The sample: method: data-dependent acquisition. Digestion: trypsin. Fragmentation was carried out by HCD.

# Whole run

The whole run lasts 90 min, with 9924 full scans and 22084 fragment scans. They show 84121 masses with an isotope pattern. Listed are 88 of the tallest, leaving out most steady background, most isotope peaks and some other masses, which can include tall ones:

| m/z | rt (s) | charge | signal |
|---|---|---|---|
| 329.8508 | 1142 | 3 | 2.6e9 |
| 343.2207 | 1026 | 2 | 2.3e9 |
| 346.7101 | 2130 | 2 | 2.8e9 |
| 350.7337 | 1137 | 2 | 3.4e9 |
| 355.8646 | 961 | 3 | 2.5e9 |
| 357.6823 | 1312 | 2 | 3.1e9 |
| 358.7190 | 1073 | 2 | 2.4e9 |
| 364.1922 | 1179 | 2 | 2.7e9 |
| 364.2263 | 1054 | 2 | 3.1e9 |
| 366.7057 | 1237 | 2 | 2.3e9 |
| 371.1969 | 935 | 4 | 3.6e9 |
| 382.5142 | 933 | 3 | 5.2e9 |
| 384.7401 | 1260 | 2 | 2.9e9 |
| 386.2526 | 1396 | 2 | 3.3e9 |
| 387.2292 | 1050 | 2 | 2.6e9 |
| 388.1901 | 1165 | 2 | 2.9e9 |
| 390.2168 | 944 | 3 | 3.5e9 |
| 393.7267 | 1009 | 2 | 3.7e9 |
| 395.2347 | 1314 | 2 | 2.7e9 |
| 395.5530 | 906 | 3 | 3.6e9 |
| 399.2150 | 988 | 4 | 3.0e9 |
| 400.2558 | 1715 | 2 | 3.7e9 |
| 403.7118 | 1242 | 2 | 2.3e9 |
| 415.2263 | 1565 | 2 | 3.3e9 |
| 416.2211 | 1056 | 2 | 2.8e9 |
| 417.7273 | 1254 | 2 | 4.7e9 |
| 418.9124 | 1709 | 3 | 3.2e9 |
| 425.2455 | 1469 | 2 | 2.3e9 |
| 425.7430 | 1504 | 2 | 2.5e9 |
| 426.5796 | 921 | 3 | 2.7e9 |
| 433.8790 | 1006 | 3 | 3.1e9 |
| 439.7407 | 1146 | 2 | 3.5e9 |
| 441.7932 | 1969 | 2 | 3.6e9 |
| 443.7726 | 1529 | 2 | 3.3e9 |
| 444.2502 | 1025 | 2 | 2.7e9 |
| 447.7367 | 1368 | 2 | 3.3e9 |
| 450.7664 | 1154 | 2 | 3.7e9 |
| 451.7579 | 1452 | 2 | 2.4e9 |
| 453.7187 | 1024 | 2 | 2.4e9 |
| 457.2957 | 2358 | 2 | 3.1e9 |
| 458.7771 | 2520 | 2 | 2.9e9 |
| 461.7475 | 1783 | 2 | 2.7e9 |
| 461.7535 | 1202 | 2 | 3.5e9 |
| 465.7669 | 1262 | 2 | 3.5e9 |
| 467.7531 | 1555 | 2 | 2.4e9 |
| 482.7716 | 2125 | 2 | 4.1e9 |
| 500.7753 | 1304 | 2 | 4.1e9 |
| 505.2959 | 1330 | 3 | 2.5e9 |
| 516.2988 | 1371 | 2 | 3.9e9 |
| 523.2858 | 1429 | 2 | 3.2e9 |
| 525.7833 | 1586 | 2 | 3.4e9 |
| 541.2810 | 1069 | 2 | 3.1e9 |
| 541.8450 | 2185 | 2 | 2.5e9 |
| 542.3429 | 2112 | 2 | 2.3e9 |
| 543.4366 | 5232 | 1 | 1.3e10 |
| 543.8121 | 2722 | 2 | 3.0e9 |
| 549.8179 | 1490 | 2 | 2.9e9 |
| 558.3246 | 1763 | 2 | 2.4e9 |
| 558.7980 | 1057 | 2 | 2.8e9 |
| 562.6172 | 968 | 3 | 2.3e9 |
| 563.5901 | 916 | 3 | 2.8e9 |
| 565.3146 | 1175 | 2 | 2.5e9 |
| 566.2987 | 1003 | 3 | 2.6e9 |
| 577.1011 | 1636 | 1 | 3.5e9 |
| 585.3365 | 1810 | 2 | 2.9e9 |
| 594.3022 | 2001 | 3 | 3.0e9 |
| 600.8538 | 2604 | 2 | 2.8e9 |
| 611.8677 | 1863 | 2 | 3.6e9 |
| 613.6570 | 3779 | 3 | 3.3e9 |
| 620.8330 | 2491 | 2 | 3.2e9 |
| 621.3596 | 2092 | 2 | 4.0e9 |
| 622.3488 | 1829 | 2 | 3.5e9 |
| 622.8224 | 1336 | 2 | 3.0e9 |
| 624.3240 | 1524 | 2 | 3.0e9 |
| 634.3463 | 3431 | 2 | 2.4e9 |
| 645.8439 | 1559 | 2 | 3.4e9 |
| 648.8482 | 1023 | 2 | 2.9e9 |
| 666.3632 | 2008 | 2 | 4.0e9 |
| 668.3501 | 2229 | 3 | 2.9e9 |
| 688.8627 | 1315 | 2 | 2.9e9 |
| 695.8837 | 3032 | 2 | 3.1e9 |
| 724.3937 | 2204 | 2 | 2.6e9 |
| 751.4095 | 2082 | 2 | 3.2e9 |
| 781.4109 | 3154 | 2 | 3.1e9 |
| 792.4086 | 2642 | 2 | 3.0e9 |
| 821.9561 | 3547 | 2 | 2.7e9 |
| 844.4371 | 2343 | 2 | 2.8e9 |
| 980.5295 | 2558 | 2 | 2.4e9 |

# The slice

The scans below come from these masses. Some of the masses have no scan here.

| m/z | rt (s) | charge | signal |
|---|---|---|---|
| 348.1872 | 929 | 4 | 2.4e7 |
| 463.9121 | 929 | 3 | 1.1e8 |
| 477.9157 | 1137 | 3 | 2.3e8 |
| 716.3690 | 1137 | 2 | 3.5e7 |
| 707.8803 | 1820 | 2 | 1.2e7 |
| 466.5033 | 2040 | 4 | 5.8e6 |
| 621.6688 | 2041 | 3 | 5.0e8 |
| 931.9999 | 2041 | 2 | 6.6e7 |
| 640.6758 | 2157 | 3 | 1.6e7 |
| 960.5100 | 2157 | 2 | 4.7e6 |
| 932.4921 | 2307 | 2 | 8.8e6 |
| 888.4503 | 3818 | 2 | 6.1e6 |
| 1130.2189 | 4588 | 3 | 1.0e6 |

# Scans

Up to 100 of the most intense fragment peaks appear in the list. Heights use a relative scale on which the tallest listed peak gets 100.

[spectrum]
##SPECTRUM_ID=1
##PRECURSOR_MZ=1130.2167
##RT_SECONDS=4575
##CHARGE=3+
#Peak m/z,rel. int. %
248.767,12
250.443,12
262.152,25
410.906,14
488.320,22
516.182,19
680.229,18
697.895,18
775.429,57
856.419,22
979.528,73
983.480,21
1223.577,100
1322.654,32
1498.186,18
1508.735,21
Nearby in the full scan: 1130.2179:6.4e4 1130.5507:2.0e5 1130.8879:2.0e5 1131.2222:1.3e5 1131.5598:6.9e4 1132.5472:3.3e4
Sequence: NAQGELEIQVGDEVDVALDAVEDGFGETLLSR (low); or NAQGEIEIQVGDEVDVALDAVEDGFGETLLSR (low)
I/L variants: identical fragment masses.
Interpreted peaks, assuming the first: 262.152 [y(2)], 488.320 [y(4)], 775.429 [y(7)], 979.528 [y(9)], 983.480 [b(9)], 1223.577 [y(11)], 1322.654 [y(12)], 1508.735 [y(14)]

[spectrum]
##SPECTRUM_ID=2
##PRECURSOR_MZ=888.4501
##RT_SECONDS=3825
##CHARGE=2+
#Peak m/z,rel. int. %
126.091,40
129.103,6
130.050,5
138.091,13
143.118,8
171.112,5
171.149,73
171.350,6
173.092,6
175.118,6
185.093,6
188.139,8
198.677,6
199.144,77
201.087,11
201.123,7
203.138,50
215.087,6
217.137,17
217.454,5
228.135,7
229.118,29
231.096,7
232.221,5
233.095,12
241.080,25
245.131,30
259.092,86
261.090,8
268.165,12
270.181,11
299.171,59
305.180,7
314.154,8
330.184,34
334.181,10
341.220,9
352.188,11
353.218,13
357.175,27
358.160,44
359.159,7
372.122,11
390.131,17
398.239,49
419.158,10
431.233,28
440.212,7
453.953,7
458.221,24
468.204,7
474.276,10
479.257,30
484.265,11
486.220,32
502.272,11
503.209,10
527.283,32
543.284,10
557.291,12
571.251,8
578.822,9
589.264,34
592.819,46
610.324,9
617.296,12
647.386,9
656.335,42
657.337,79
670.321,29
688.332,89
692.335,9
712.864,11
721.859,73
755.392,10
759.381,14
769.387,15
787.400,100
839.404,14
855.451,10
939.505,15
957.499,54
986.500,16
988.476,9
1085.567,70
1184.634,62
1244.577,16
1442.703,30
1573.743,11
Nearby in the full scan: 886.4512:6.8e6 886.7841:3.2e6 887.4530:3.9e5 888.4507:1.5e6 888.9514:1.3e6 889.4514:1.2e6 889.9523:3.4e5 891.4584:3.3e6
Sequence: VVMTADAVK[Acetyl]QVEEMLA (fairly high)
Interpreted peaks: 126.091 [Imm-K(ac)-NH3], 143.118 [Imm-K(ac)], 171.112 [internal AV], 171.149 [a(2)], 173.092 [internal TA], 199.144 [b(2)], 201.123 [internal VE-CO], 203.138 [y(2)], 215.087 [internal MT-H2O], 217.137 [internal ML-CO], 228.135 [internal QV], 229.118 [internal VE], 231.096 [internal EE-CO], 233.095 [internal MT], 241.080 [internal EE-H2O], 245.131 [internal ML], 259.092 [internal EE], 261.090 [internal EM], 270.181 [internal VK[Acetyl]], 299.171 [internal K[Acetyl]Q], 330.184 [b(3)], 334.181 [y(3)], 341.220 [internal AVK[Acetyl]], 357.175 [internal QVE], 358.160 [internal VEE], 372.122 [internal EEM-H2O], 390.131 [internal EEM], 398.239 [internal VK[Acetyl]Q], 419.158 [internal MTAD], 431.233 [b(4)], 474.276 [a(5)], 479.257 [b(9)²⁺], 484.265 [b(5)-H2O], 486.220 [internal QVEE], 502.272 [b(5)], 527.283 [internal K[Acetyl]QVE], 543.284 [b(10)²⁺], 592.819 [b(11)²⁺], 617.296 [b(6)], 657.337 [b(12)²⁺], 670.321 [b(7)-H2O], 688.332 [b(7)], 712.864 [b(13)-H2O²⁺], 721.859 [b(13)²⁺], 769.387 [b(8)-H2O], 787.400 [b(8)], 939.505 [b(9)-H2O], 957.499 [b(9)], 1085.567 [b(10)], 1184.634 [b(11)], 1442.703 [b(13)], 1573.743 [b(14)]

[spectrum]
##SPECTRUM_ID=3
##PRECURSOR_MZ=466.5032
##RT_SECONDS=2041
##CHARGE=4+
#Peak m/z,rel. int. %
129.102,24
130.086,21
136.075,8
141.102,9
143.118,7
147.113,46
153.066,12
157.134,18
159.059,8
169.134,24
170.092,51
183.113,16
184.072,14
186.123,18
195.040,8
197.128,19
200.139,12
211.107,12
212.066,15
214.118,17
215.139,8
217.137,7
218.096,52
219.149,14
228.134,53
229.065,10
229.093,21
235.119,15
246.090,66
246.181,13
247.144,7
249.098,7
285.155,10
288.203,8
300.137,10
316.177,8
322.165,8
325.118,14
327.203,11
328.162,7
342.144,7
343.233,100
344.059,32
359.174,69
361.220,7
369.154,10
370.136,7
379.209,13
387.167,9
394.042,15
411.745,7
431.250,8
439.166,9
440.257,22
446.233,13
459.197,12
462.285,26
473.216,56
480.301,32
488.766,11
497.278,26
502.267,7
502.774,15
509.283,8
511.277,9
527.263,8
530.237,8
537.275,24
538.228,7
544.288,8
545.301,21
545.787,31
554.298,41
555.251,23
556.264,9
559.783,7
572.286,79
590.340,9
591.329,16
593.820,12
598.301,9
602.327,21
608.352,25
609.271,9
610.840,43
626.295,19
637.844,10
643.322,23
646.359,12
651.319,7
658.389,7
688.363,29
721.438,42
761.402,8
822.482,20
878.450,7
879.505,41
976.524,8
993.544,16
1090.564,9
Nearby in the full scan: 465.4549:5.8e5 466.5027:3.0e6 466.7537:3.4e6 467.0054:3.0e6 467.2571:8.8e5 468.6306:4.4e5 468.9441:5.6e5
Sequence: NMINVALNNGTLQHPVK (high)
Interpreted peaks: 129.102 [y(1)-H2O], 130.086 [y(1)-NH3], 147.113 [y(1)], 169.134 [internal PV-CO], 186.123 [internal NV-CO], 197.128 [internal PV], 200.139 [internal IN-CO], 214.118 [internal NV], 215.139 [internal TL], 218.096 [a(2)], 228.134 [internal IN], 229.065 [b(2)-NH3], 229.093 [internal NN], 235.119 [internal HP], 246.090 [b(2)], 246.181 [y(2)], 285.155 [internal NVA], 327.203 [internal INV], 342.144 [b(3)-NH3], 343.233 [y(3)], 359.174 [b(3)], 361.220 [y(6)²⁺], 379.209 [internal LQH], 411.745 [y(7)²⁺], 440.257 [y(8)²⁺], 462.285 [y(4)-H2O], 473.216 [b(4)], 488.766 [y(9)-NH3²⁺], 497.278 [y(9)²⁺], 544.288 [a(5)], 545.787 [y(10)-NH3²⁺], 554.298 [y(10)²⁺], 572.286 [b(5)], 591.329 [y(5)-NH3], 602.327 [y(11)-NH3²⁺], 608.352 [y(5)], 610.840 [y(11)²⁺], 626.295 [b(6)-NH3], 637.844 [y(12)-NH3²⁺], 643.322 [b(6)], 646.359 [y(12)²⁺], 721.438 [y(6)], 822.482 [y(7)], 879.505 [y(8)], 976.524 [y(9)-NH3], 993.544 [y(9)], 1090.564 [y(10)-NH3]

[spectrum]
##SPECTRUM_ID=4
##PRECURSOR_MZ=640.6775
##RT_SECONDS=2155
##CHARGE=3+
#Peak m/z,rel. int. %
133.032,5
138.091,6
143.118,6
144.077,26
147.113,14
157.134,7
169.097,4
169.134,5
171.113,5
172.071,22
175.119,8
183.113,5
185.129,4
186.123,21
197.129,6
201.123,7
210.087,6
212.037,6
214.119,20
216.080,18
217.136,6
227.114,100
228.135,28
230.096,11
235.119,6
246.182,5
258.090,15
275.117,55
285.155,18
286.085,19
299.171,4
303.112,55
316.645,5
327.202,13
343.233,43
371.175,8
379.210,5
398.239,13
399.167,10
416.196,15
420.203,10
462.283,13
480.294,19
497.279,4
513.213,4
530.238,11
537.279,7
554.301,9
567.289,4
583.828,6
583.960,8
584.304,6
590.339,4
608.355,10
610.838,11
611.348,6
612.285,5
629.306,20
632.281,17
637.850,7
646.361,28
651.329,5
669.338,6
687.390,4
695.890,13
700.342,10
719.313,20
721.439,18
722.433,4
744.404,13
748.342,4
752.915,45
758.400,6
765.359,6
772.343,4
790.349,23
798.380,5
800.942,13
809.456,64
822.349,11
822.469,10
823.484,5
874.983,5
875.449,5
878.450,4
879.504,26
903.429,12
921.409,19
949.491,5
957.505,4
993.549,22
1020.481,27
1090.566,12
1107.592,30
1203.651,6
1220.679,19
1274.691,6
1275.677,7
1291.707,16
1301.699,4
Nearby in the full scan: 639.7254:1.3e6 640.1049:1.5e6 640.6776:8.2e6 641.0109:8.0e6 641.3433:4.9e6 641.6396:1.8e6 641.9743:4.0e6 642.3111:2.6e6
Relative to scan 3, the neutral mass is about 57.03 Da heavier. The peaks in common include scan 3's y(6), y(7), y(8), y(9), y(9)²⁺, y(10)²⁺, y(11)²⁺ and y(12)²⁺. Moved by the same mass: that scan's b(2) to 303.112, b(3) to 416.196, b(4) to 530.238, b(5) to 629.306, b(6) to 700.342.
Sequence: [Carbamidomethyl]-NMINVALNNGTLQHPVK (low); or NM[Carbamidomethyl]INVALNNGTLQHPVK (very low)
Localization is not certain.
Interpreted peaks, assuming the first: 143.118 [internal VA-CO], 144.077 [a(1)], 147.113 [y(1)], 157.134 [internal AL-CO], 169.134 [internal PV-CO], 171.113 [internal VA], 172.071 [b(1)], 185.129 [internal AL], 186.123 [internal NV-CO], 197.129 [internal PV], 214.119 [internal NV], 228.135 [internal IN], 235.119 [internal HP], 246.182 [y(2)], 275.117 [a(2)], 285.155 [internal NVA], 286.085 [b(2)-NH3], 299.171 [internal ALN], 303.112 [b(2)], 327.202 [internal INV], 343.233 [y(3)], 379.210 [internal LQH], 398.239 [internal INVA], 399.167 [b(3)-NH3], 416.196 [b(3)], 462.283 [y(4)-H2O], 480.294 [y(4)], 497.279 [y(9)²⁺], 513.213 [b(4)-NH3], 530.238 [b(4)], 554.301 [y(10)²⁺], 608.355 [y(5)], 610.838 [y(11)²⁺], 612.285 [b(5)-NH3], 629.306 [b(5)], 637.850 [y(12)-NH3²⁺], 646.361 [y(12)²⁺], 687.390 [y(13)-NH3²⁺], 695.890 [y(13)²⁺], 700.342 [b(6)], 721.439 [y(6)], 744.404 [y(14)-NH3²⁺], 752.915 [y(14)²⁺], 800.942 [y(15)-NH3²⁺], 809.456 [y(15)²⁺], 822.469 [y(7)], 874.983 [y(16)²⁺], 878.450 [b(16)-H2O²⁺], 879.504 [y(8)], 993.549 [y(9)], 1090.566 [y(10)-NH3], 1107.592 [y(10)], 1203.651 [y(11)-NH3], 1220.679 [y(11)], 1274.691 [y(12)-NH3], 1291.707 [y(12)]

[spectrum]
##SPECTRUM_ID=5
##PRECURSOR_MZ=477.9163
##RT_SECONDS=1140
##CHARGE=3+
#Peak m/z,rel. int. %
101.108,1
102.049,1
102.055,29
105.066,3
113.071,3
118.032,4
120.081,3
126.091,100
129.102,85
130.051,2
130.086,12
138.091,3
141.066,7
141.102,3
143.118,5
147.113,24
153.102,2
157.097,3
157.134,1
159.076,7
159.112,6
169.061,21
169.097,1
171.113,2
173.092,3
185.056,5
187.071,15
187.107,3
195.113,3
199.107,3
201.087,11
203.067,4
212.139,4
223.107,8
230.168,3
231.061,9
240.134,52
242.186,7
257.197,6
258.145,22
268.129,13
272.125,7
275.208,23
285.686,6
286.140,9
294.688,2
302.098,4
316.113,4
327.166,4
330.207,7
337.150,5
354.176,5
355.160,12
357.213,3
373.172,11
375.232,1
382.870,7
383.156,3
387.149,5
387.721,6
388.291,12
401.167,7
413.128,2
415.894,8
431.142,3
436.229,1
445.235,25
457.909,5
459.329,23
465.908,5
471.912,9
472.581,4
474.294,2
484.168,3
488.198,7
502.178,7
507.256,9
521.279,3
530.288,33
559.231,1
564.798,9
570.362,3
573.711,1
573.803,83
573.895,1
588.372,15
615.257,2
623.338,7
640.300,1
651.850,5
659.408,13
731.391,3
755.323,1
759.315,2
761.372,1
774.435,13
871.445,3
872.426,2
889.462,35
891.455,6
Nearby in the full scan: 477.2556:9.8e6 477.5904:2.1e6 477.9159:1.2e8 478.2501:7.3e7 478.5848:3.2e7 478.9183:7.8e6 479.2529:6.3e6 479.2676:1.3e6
Sequence: EGVSK[Acetyl]DDAEALKK (fairly high)
Interpreted peaks: 101.108 [Imm-K], 102.055 [a(1)], 126.091 [Imm-K(ac)-NH3], 129.102 [y(1)-H2O], 130.086 [y(1)-NH3], 143.118 [Imm-K(ac)], 147.113 [y(1)], 157.097 [internal GV], 159.076 [a(2)], 159.112 [internal VS-CO], 169.061 [b(2)-H2O], 169.097 [internal VS-H2O], 173.092 [internal AE-CO], 187.071 [b(2)], 187.107 [internal VS], 201.087 [internal AE], 203.067 [internal DD-CO], 230.168 [y(4)²⁺], 231.061 [internal DD], 242.186 [internal LK], 257.197 [y(2)-H2O], 258.145 [a(3)], 268.129 [b(3)-H2O], 272.125 [internal AEA], 275.208 [y(2)], 285.686 [y(5)-H2O²⁺], 286.140 [b(3)], 294.688 [y(5)²⁺], 302.098 [internal DDA], 316.113 [internal DAE], 330.207 [y(6)²⁺], 355.160 [b(4)-H2O], 357.213 [internal VSK[Acetyl]], 373.172 [b(4)], 382.870 [y(10)³⁺], 387.149 [internal DAEA], 387.721 [y(7)²⁺], 388.291 [y(3)], 401.167 [internal K[Acetyl]DD], 415.894 [y(11)³⁺], 431.142 [internal DDAE], 436.229 [y(8)-H2O²⁺], 445.235 [y(8)²⁺], 459.329 [y(4)], 471.912 [p-H2O³⁺], 488.198 [internal SK[Acetyl]DD], 521.279 [y(9)-H2O²⁺], 530.288 [y(9)²⁺], 564.798 [y(10)-H2O²⁺], 570.362 [y(5)-H2O], 573.803 [y(10)²⁺], 588.372 [y(5)], 623.338 [y(11)²⁺], 640.300 [b(6)-H2O], 651.850 [y(12)²⁺], 659.408 [y(6)], 755.323 [b(7)-H2O], 774.435 [y(7)], 871.445 [y(8)-H2O], 889.462 [y(8)]

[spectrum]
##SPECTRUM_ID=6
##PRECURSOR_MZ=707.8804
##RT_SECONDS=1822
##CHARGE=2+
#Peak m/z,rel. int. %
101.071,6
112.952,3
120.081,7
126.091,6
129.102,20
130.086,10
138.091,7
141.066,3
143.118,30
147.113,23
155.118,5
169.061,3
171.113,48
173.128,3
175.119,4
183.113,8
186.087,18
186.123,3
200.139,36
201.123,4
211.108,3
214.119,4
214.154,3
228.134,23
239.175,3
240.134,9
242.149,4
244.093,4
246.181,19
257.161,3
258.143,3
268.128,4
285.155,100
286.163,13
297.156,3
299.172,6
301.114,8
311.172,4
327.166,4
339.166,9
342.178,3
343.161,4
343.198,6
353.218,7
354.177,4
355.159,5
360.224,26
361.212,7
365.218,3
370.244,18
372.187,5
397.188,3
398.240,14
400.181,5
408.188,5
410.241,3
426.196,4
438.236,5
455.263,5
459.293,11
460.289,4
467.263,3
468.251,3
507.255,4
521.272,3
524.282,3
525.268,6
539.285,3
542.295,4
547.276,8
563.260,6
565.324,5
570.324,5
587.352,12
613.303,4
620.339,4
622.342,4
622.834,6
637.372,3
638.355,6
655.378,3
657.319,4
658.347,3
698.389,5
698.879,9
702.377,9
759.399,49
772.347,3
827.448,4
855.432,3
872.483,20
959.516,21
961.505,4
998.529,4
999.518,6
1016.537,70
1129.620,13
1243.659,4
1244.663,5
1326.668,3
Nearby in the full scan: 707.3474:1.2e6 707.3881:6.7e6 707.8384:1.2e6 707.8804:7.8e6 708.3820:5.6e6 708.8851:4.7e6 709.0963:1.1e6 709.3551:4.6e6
Sequence: VANLGSLGDQVNVK picked at isotope +1 (fairly high)
Interpreted peaks: 101.071 [Imm-Q], 129.102 [y(1)-H2O], 130.086 [y(1)-NH3], 143.118 [a(2)], 147.113 [y(1)], 171.113 [b(2)], 173.128 [internal SL-CO], 183.113 [internal SL-H2O], 186.087 [internal AN], 186.123 [internal VN-CO], 200.139 [internal NL-CO], 201.123 [internal SL], 214.119 [internal VN], 228.134 [internal NL], 240.134 [internal LGS-H2O], 244.093 [internal DQ], 246.181 [y(2)], 257.161 [a(3)], 258.143 [internal LGS], 268.128 [b(3)-NH3], 285.155 [b(3)], 299.172 [internal ANL], 301.114 [internal GDQ], 342.178 [internal QVN], 343.161 [internal DQV], 343.198 [y(3)-NH3], 360.224 [y(3)], 370.244 [a(4)], 372.187 [internal NLGS], 398.240 [b(4)], 400.181 [internal GDQV], 438.236 [b(5)-NH3], 455.263 [b(5)], 459.293 [y(4)], 524.282 [b(6)-H2O], 525.268 [b(6)-NH3], 542.295 [b(6)], 570.324 [y(5)-NH3], 587.352 [y(5)], 637.372 [b(7)-H2O], 638.355 [b(7)-NH3], 655.378 [b(7)], 698.389 [p-H2O²⁺], 698.879 [p-NH3²⁺], 702.377 [y(6)], 759.399 [y(7)], 872.483 [y(8)], 959.516 [y(9)], 998.529 [y(10)-H2O], 999.518 [y(10)-NH3], 1016.537 [y(10)], 1129.620 [y(11)], 1243.659 [y(12)], 1244.663 [y(12) 13C]

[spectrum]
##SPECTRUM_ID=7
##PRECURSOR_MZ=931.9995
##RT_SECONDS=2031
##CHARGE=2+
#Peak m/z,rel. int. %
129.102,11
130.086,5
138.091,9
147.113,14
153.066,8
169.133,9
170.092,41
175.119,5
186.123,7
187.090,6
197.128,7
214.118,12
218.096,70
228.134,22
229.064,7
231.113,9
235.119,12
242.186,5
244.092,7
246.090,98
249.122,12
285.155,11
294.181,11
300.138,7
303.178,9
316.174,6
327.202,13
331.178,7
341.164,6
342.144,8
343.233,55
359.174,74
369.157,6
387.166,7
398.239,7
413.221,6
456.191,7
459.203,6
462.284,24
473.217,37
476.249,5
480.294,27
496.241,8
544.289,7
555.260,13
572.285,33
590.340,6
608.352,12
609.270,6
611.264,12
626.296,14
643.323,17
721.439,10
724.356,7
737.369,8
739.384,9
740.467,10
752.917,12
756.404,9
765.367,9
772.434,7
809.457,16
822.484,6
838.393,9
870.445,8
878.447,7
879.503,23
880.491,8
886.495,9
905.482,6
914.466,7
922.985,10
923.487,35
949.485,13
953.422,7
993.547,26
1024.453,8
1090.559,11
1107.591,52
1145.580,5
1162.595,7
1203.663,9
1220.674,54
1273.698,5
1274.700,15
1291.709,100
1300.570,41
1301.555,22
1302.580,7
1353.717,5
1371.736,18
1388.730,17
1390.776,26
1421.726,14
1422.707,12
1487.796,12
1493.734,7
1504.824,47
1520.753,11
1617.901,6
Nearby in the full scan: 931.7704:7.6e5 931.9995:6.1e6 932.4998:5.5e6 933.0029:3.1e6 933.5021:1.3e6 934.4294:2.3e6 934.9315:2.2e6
The same neutral mass as scan 3, in a different charge state and at about the same time. Recurring here: scan 3's b(6), y(1), y(3), y(5), y(6), y(7), y(8) and y(9).
Sequence: NMINVALNNGTLQHPVK (high)
Interpreted peaks: 129.102 [y(1)-H2O], 130.086 [y(1)-NH3], 147.113 [y(1)], 169.133 [internal PV-CO], 186.123 [internal NV-CO], 197.128 [internal PV], 214.118 [internal NV], 218.096 [a(2)], 228.134 [internal IN], 229.064 [b(2)-NH3], 235.119 [internal HP], 246.090 [b(2)], 285.155 [internal NVA], 327.202 [internal INV], 331.178 [a(3)], 341.164 [b(3)-H2O], 342.144 [b(3)-NH3], 343.233 [y(3)], 359.174 [b(3)], 398.239 [internal INVA], 456.191 [b(4)-NH3], 462.284 [y(4)-H2O], 473.217 [b(4)], 480.294 [y(4)], 544.289 [a(5)], 555.260 [b(5)-NH3], 572.285 [b(5)], 608.352 [y(5)], 626.296 [b(6)-NH3], 643.323 [b(6)], 721.439 [y(6)], 739.384 [b(7)-NH3], 752.917 [y(14)²⁺], 756.404 [b(7)], 809.457 [y(15)²⁺], 822.484 [y(7)], 870.445 [b(8)], 879.503 [y(8)], 922.985 [p-H2O²⁺], 923.487 [p-NH3²⁺], 993.547 [y(9)], 1090.559 [y(10)-NH3], 1107.591 [y(10)], 1220.674 [y(11)], 1273.698 [y(12)-H2O], 1291.709 [y(12)], 1390.776 [y(13)], 1487.796 [y(14)-NH3], 1504.824 [y(14)], 1520.753 [b(14)], 1617.901 [y(15)]

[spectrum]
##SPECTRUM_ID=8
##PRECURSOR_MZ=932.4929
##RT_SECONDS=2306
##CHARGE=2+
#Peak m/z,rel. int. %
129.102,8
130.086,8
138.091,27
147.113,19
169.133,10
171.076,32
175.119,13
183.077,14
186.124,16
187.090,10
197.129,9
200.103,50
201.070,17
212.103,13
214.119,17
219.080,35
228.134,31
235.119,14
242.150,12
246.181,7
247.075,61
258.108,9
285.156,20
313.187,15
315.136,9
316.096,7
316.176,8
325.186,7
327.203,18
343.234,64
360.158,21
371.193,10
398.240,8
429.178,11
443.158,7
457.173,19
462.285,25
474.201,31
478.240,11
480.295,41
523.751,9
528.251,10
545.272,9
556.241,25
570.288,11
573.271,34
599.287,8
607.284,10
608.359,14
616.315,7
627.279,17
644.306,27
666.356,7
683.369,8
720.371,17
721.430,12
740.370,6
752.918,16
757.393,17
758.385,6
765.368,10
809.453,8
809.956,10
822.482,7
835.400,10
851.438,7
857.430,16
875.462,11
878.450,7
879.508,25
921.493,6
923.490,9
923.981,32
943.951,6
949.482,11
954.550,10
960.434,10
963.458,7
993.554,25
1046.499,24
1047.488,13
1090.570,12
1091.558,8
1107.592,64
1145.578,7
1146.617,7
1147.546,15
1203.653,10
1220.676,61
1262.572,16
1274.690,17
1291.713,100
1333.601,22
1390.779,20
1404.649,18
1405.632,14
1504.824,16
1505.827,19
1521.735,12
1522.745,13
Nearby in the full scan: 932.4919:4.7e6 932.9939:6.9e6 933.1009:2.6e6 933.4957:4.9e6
Relative to scan 7, this peptide measures about 0.99 Da heavier. The peaks in common include scan 7's y(9), y(10), y(11), y(12), y(13), y(14), y(14)²⁺ and y(15)²⁺. Moved by the same mass: scan 7's b(2) to 247.075, b(3) to 360.158, b(4) to 474.201, b(5) to 573.271, b(6) to 644.306.
Sequence: N[Deamidated]MINVALNNGTLQHPVK (fairly high)
Interpreted peaks: 129.102 [y(1)-H2O], 130.086 [y(1)-NH3], 147.113 [y(1)], 169.133 [internal PV-CO], 186.124 [internal NV-CO], 197.129 [internal PV], 214.119 [internal NV], 219.080 [a(2)], 228.134 [internal IN], 235.119 [internal HP], 242.150 [internal LQ], 246.181 [y(2)], 247.075 [b(2)], 285.156 [internal NVA], 327.203 [internal INV], 343.234 [y(3)], 360.158 [b(3)], 398.240 [internal INVA], 457.173 [b(4)-NH3], 462.285 [y(4)-H2O], 474.201 [b(4)], 480.295 [y(4)], 545.272 [a(5)], 556.241 [b(5)-NH3], 573.271 [b(5)], 608.359 [y(5)], 616.315 [a(6)], 627.279 [b(6)-NH3], 644.306 [b(6)], 721.430 [y(6)], 740.370 [b(7)-NH3], 752.918 [y(14)²⁺], 757.393 [b(7)], 809.453 [y(15)²⁺], 809.956 [y(15)²⁺ 13C], 822.482 [y(7)], 879.508 [y(8)], 923.490 [p-H2O²⁺], 923.981 [p-NH3²⁺], 993.554 [y(9)], 1090.570 [y(10)-NH3], 1107.592 [y(10)], 1203.653 [y(11)-NH3], 1220.676 [y(11)], 1274.690 [y(12)-NH3], 1291.713 [y(12)], 1390.779 [y(13)], 1504.824 [y(14)], 1505.827 [y(14) 13C], 1521.735 [b(14)], 1522.745 [b(14) 13C]

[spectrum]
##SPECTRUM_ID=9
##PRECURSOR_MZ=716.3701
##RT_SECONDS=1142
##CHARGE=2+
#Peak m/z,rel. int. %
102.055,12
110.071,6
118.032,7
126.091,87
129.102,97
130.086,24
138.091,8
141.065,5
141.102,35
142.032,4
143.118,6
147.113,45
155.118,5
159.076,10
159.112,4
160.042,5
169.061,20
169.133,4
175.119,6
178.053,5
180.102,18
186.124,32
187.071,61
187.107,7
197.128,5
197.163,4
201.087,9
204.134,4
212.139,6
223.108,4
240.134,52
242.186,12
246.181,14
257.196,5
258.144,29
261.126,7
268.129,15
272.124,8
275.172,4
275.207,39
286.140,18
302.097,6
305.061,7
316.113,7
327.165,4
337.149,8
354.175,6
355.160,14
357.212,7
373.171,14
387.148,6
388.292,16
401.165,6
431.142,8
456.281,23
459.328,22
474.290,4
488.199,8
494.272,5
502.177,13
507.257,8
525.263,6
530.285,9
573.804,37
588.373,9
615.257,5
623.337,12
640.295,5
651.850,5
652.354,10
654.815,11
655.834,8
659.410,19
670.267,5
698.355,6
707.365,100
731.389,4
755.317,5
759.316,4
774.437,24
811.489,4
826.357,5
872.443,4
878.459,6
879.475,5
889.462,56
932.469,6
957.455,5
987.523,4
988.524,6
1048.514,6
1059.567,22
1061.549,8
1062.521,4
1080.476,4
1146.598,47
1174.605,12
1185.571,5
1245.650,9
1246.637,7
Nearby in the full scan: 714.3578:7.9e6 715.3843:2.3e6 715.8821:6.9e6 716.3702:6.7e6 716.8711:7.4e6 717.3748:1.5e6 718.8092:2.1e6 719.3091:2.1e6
The same neutral mass as scan 5, at another charge and at about the same time. Recurring here: that scan's y(5), y(6), y(7), y(8), y(9)²⁺, y(10)²⁺, y(11)²⁺ and y(12)²⁺.
Sequence: EGVSK[Acetyl]DDAEALKK (fairly high)
Interpreted peaks: 102.055 [a(1)], 126.091 [Imm-K(ac)-NH3], 129.102 [y(1)-H2O], 130.086 [y(1)-NH3], 143.118 [Imm-K(ac)], 147.113 [y(1)], 159.076 [a(2)], 159.112 [internal VS-CO], 169.061 [b(2)-H2O], 187.071 [b(2)], 187.107 [internal VS], 201.087 [internal AE], 242.186 [internal LK], 257.196 [y(2)-H2O], 258.144 [a(3)], 268.129 [b(3)-H2O], 272.124 [internal AEA], 275.207 [y(2)], 286.140 [b(3)], 302.097 [internal DDA], 316.113 [internal DAE], 355.160 [b(4)-H2O], 357.212 [internal VSK[Acetyl]], 373.171 [b(4)], 387.148 [internal DAEA], 388.292 [y(3)], 401.165 [internal K[Acetyl]DD], 431.142 [internal DDAE], 459.328 [y(4)], 488.199 [internal SK[Acetyl]DD], 525.263 [b(5)-H2O], 530.285 [y(9)²⁺], 573.804 [y(10)²⁺], 588.373 [y(5)], 623.337 [y(11)²⁺], 640.295 [b(6)-H2O], 651.850 [y(12)²⁺], 659.410 [y(6)], 707.365 [p-H2O²⁺], 755.317 [b(7)-H2O], 774.437 [y(7)], 826.357 [b(8)-H2O], 872.443 [y(8)-NH3], 889.462 [y(8)], 1059.567 [y(9)], 1146.598 [y(10)]

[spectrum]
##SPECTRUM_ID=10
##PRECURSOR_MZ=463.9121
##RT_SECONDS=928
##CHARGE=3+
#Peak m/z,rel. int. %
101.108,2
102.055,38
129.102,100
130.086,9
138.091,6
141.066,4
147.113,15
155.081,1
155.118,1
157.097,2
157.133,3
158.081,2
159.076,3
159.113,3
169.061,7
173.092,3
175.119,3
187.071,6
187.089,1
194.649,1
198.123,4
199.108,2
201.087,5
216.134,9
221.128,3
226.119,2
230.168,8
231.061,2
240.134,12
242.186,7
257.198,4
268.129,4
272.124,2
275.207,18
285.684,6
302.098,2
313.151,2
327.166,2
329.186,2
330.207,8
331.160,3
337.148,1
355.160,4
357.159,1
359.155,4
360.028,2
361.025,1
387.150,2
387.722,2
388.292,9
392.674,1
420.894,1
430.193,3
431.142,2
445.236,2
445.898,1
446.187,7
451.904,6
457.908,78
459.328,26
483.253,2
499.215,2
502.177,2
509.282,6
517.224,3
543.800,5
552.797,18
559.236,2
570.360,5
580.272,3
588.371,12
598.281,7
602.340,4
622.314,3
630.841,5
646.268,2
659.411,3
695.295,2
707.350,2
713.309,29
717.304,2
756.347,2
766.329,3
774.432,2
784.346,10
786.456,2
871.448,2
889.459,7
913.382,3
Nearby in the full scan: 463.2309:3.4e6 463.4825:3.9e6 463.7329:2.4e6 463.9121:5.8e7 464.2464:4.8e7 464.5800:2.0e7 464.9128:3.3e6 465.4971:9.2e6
Relative to scan 9, the neutral mass is about 42.01 Da lighter. Shared peaks include scan 9's y(1), y(2), y(3), y(4), y(5), y(6), y(7) and y(8). Shifted by that mass, divided by the ion's charge: that scan's y(9)²⁺ to 509.282, y(10)²⁺ to 552.797, y(12)²⁺ to 630.841.
Sequence: EGVSKDDAEALKK (high)
Interpreted peaks: 101.108 [Imm-K], 102.055 [a(1)], 129.102 [y(1)-H2O], 130.086 [y(1)-NH3], 147.113 [y(1)], 157.097 [internal GV], 159.076 [a(2)], 169.061 [b(2)-H2O], 173.092 [internal AE-CO], 187.071 [b(2)], 194.649 [y(3)²⁺], 198.123 [internal SK-H2O], 201.087 [internal AE], 216.134 [internal SK], 230.168 [y(4)²⁺], 231.061 [internal DD], 242.186 [internal LK], 257.198 [y(2)-H2O], 268.129 [b(3)-H2O], 272.124 [internal AEA], 275.207 [y(2)], 285.684 [y(5)-H2O²⁺], 302.098 [internal DDA], 313.151 [internal SKD-H2O], 330.207 [y(6)²⁺], 331.160 [internal SKD], 355.160 [b(4)-H2O], 357.159 [b(7)-H2O²⁺], 359.155 [internal KDD], 387.150 [internal DAEA], 387.722 [y(7)²⁺], 388.292 [y(3)], 392.674 [b(8)-H2O²⁺], 420.894 [y(12)³⁺], 430.193 [internal KDDA], 431.142 [internal DDAE], 445.236 [y(8)²⁺], 446.187 [internal SKDD], 457.908 [p-H2O³⁺], 459.328 [y(4)], 483.253 [b(5)-H2O], 509.282 [y(9)²⁺], 552.797 [y(10)²⁺], 570.360 [y(5)-H2O], 588.371 [y(5)], 598.281 [b(6)-H2O], 622.314 [b(12)²⁺], 630.841 [y(12)²⁺], 659.411 [y(6)], 713.309 [b(7)-H2O], 774.432 [y(7)], 784.346 [b(8)-H2O], 871.448 [y(8)-H2O], 889.459 [y(8)], 913.382 [b(9)-H2O]

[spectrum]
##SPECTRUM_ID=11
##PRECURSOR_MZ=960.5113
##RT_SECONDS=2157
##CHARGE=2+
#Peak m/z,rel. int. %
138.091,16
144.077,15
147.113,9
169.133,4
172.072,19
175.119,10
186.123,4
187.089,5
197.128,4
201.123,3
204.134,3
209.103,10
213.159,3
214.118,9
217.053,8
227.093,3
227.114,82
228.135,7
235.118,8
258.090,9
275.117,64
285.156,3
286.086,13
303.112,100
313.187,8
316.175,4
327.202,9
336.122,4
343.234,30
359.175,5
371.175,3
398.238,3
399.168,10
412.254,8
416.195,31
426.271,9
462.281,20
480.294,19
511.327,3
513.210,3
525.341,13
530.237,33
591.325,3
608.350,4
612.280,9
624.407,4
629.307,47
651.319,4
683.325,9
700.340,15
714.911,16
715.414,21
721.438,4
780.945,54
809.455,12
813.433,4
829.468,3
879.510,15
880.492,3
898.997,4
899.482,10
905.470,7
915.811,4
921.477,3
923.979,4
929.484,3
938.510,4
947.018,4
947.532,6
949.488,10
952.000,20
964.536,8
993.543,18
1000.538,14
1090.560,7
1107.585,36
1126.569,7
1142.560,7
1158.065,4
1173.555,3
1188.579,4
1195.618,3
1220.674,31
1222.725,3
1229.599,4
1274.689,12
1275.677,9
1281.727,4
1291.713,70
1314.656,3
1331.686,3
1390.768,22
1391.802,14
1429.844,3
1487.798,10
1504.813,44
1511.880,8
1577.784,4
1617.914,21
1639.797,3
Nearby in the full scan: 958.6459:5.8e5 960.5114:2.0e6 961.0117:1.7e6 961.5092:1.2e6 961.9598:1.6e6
Sequence: [Carbamidomethyl]-NMINVALNNGTLQHPVK (low); or NM[Carbamidomethyl]INVALNNGTLQHPVK (very low)
Localization is not certain.
Interpreted peaks, assuming the first: 144.077 [a(1)], 147.113 [y(1)], 169.133 [internal PV-CO], 172.072 [b(1)], 186.123 [internal NV-CO], 197.128 [internal PV], 214.118 [internal NV], 228.135 [internal IN], 235.118 [internal HP], 275.117 [a(2)], 285.156 [internal NVA], 286.086 [b(2)-NH3], 303.112 [b(2)], 327.202 [internal INV], 343.234 [y(3)], 359.175 [internal MIN], 398.238 [internal INVA], 399.168 [b(3)-NH3], 416.195 [b(3)], 462.281 [y(4)-H2O], 480.294 [y(4)], 513.210 [b(4)-NH3], 530.237 [b(4)], 591.325 [y(5)-NH3], 608.350 [y(5)], 612.280 [b(5)-NH3], 629.307 [b(5)], 683.325 [b(6)-NH3], 700.340 [b(6)], 721.438 [y(6)], 809.455 [y(15)²⁺], 813.433 [b(7)], 879.510 [y(8)], 952.000 [p-NH3²⁺], 993.543 [y(9)], 1090.560 [y(10)-NH3], 1107.585 [y(10)], 1220.674 [y(11)], 1274.689 [y(12)-NH3], 1291.713 [y(12)], 1390.768 [y(13)], 1487.798 [y(14)-NH3], 1504.813 [y(14)], 1577.784 [b(14)], 1617.914 [y(15)]

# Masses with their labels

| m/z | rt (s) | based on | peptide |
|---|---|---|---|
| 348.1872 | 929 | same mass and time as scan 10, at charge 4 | EGVSKDDAEALKK |
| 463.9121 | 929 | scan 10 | EGVSKDDAEALKK |
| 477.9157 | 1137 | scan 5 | EGVSK[Acetyl]DDAEALKK |
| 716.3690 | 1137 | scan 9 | EGVSK[Acetyl]DDAEALKK |
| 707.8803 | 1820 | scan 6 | VANLGSLGDQVNVK picked at isotope +1 |
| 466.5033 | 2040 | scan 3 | NMINVALNNGTLQHPVK |
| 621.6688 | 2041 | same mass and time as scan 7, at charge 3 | NMINVALNNGTLQHPVK |
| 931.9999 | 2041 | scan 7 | NMINVALNNGTLQHPVK |
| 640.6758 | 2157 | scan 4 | [Carbamidomethyl]-NMINVALNNGTLQHPVK (uncertain) |
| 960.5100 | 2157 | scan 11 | [Carbamidomethyl]-NMINVALNNGTLQHPVK (only a guess) |
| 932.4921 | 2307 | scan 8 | N[Deamidated]MINVALNNGTLQHPVK |
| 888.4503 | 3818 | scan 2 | VVMTADAVK[Acetyl]QVEEMLA |
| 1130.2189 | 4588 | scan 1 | NAQGELEIQVGDEVDVALDAVEDGFGETLLSR (I or L uncertain) |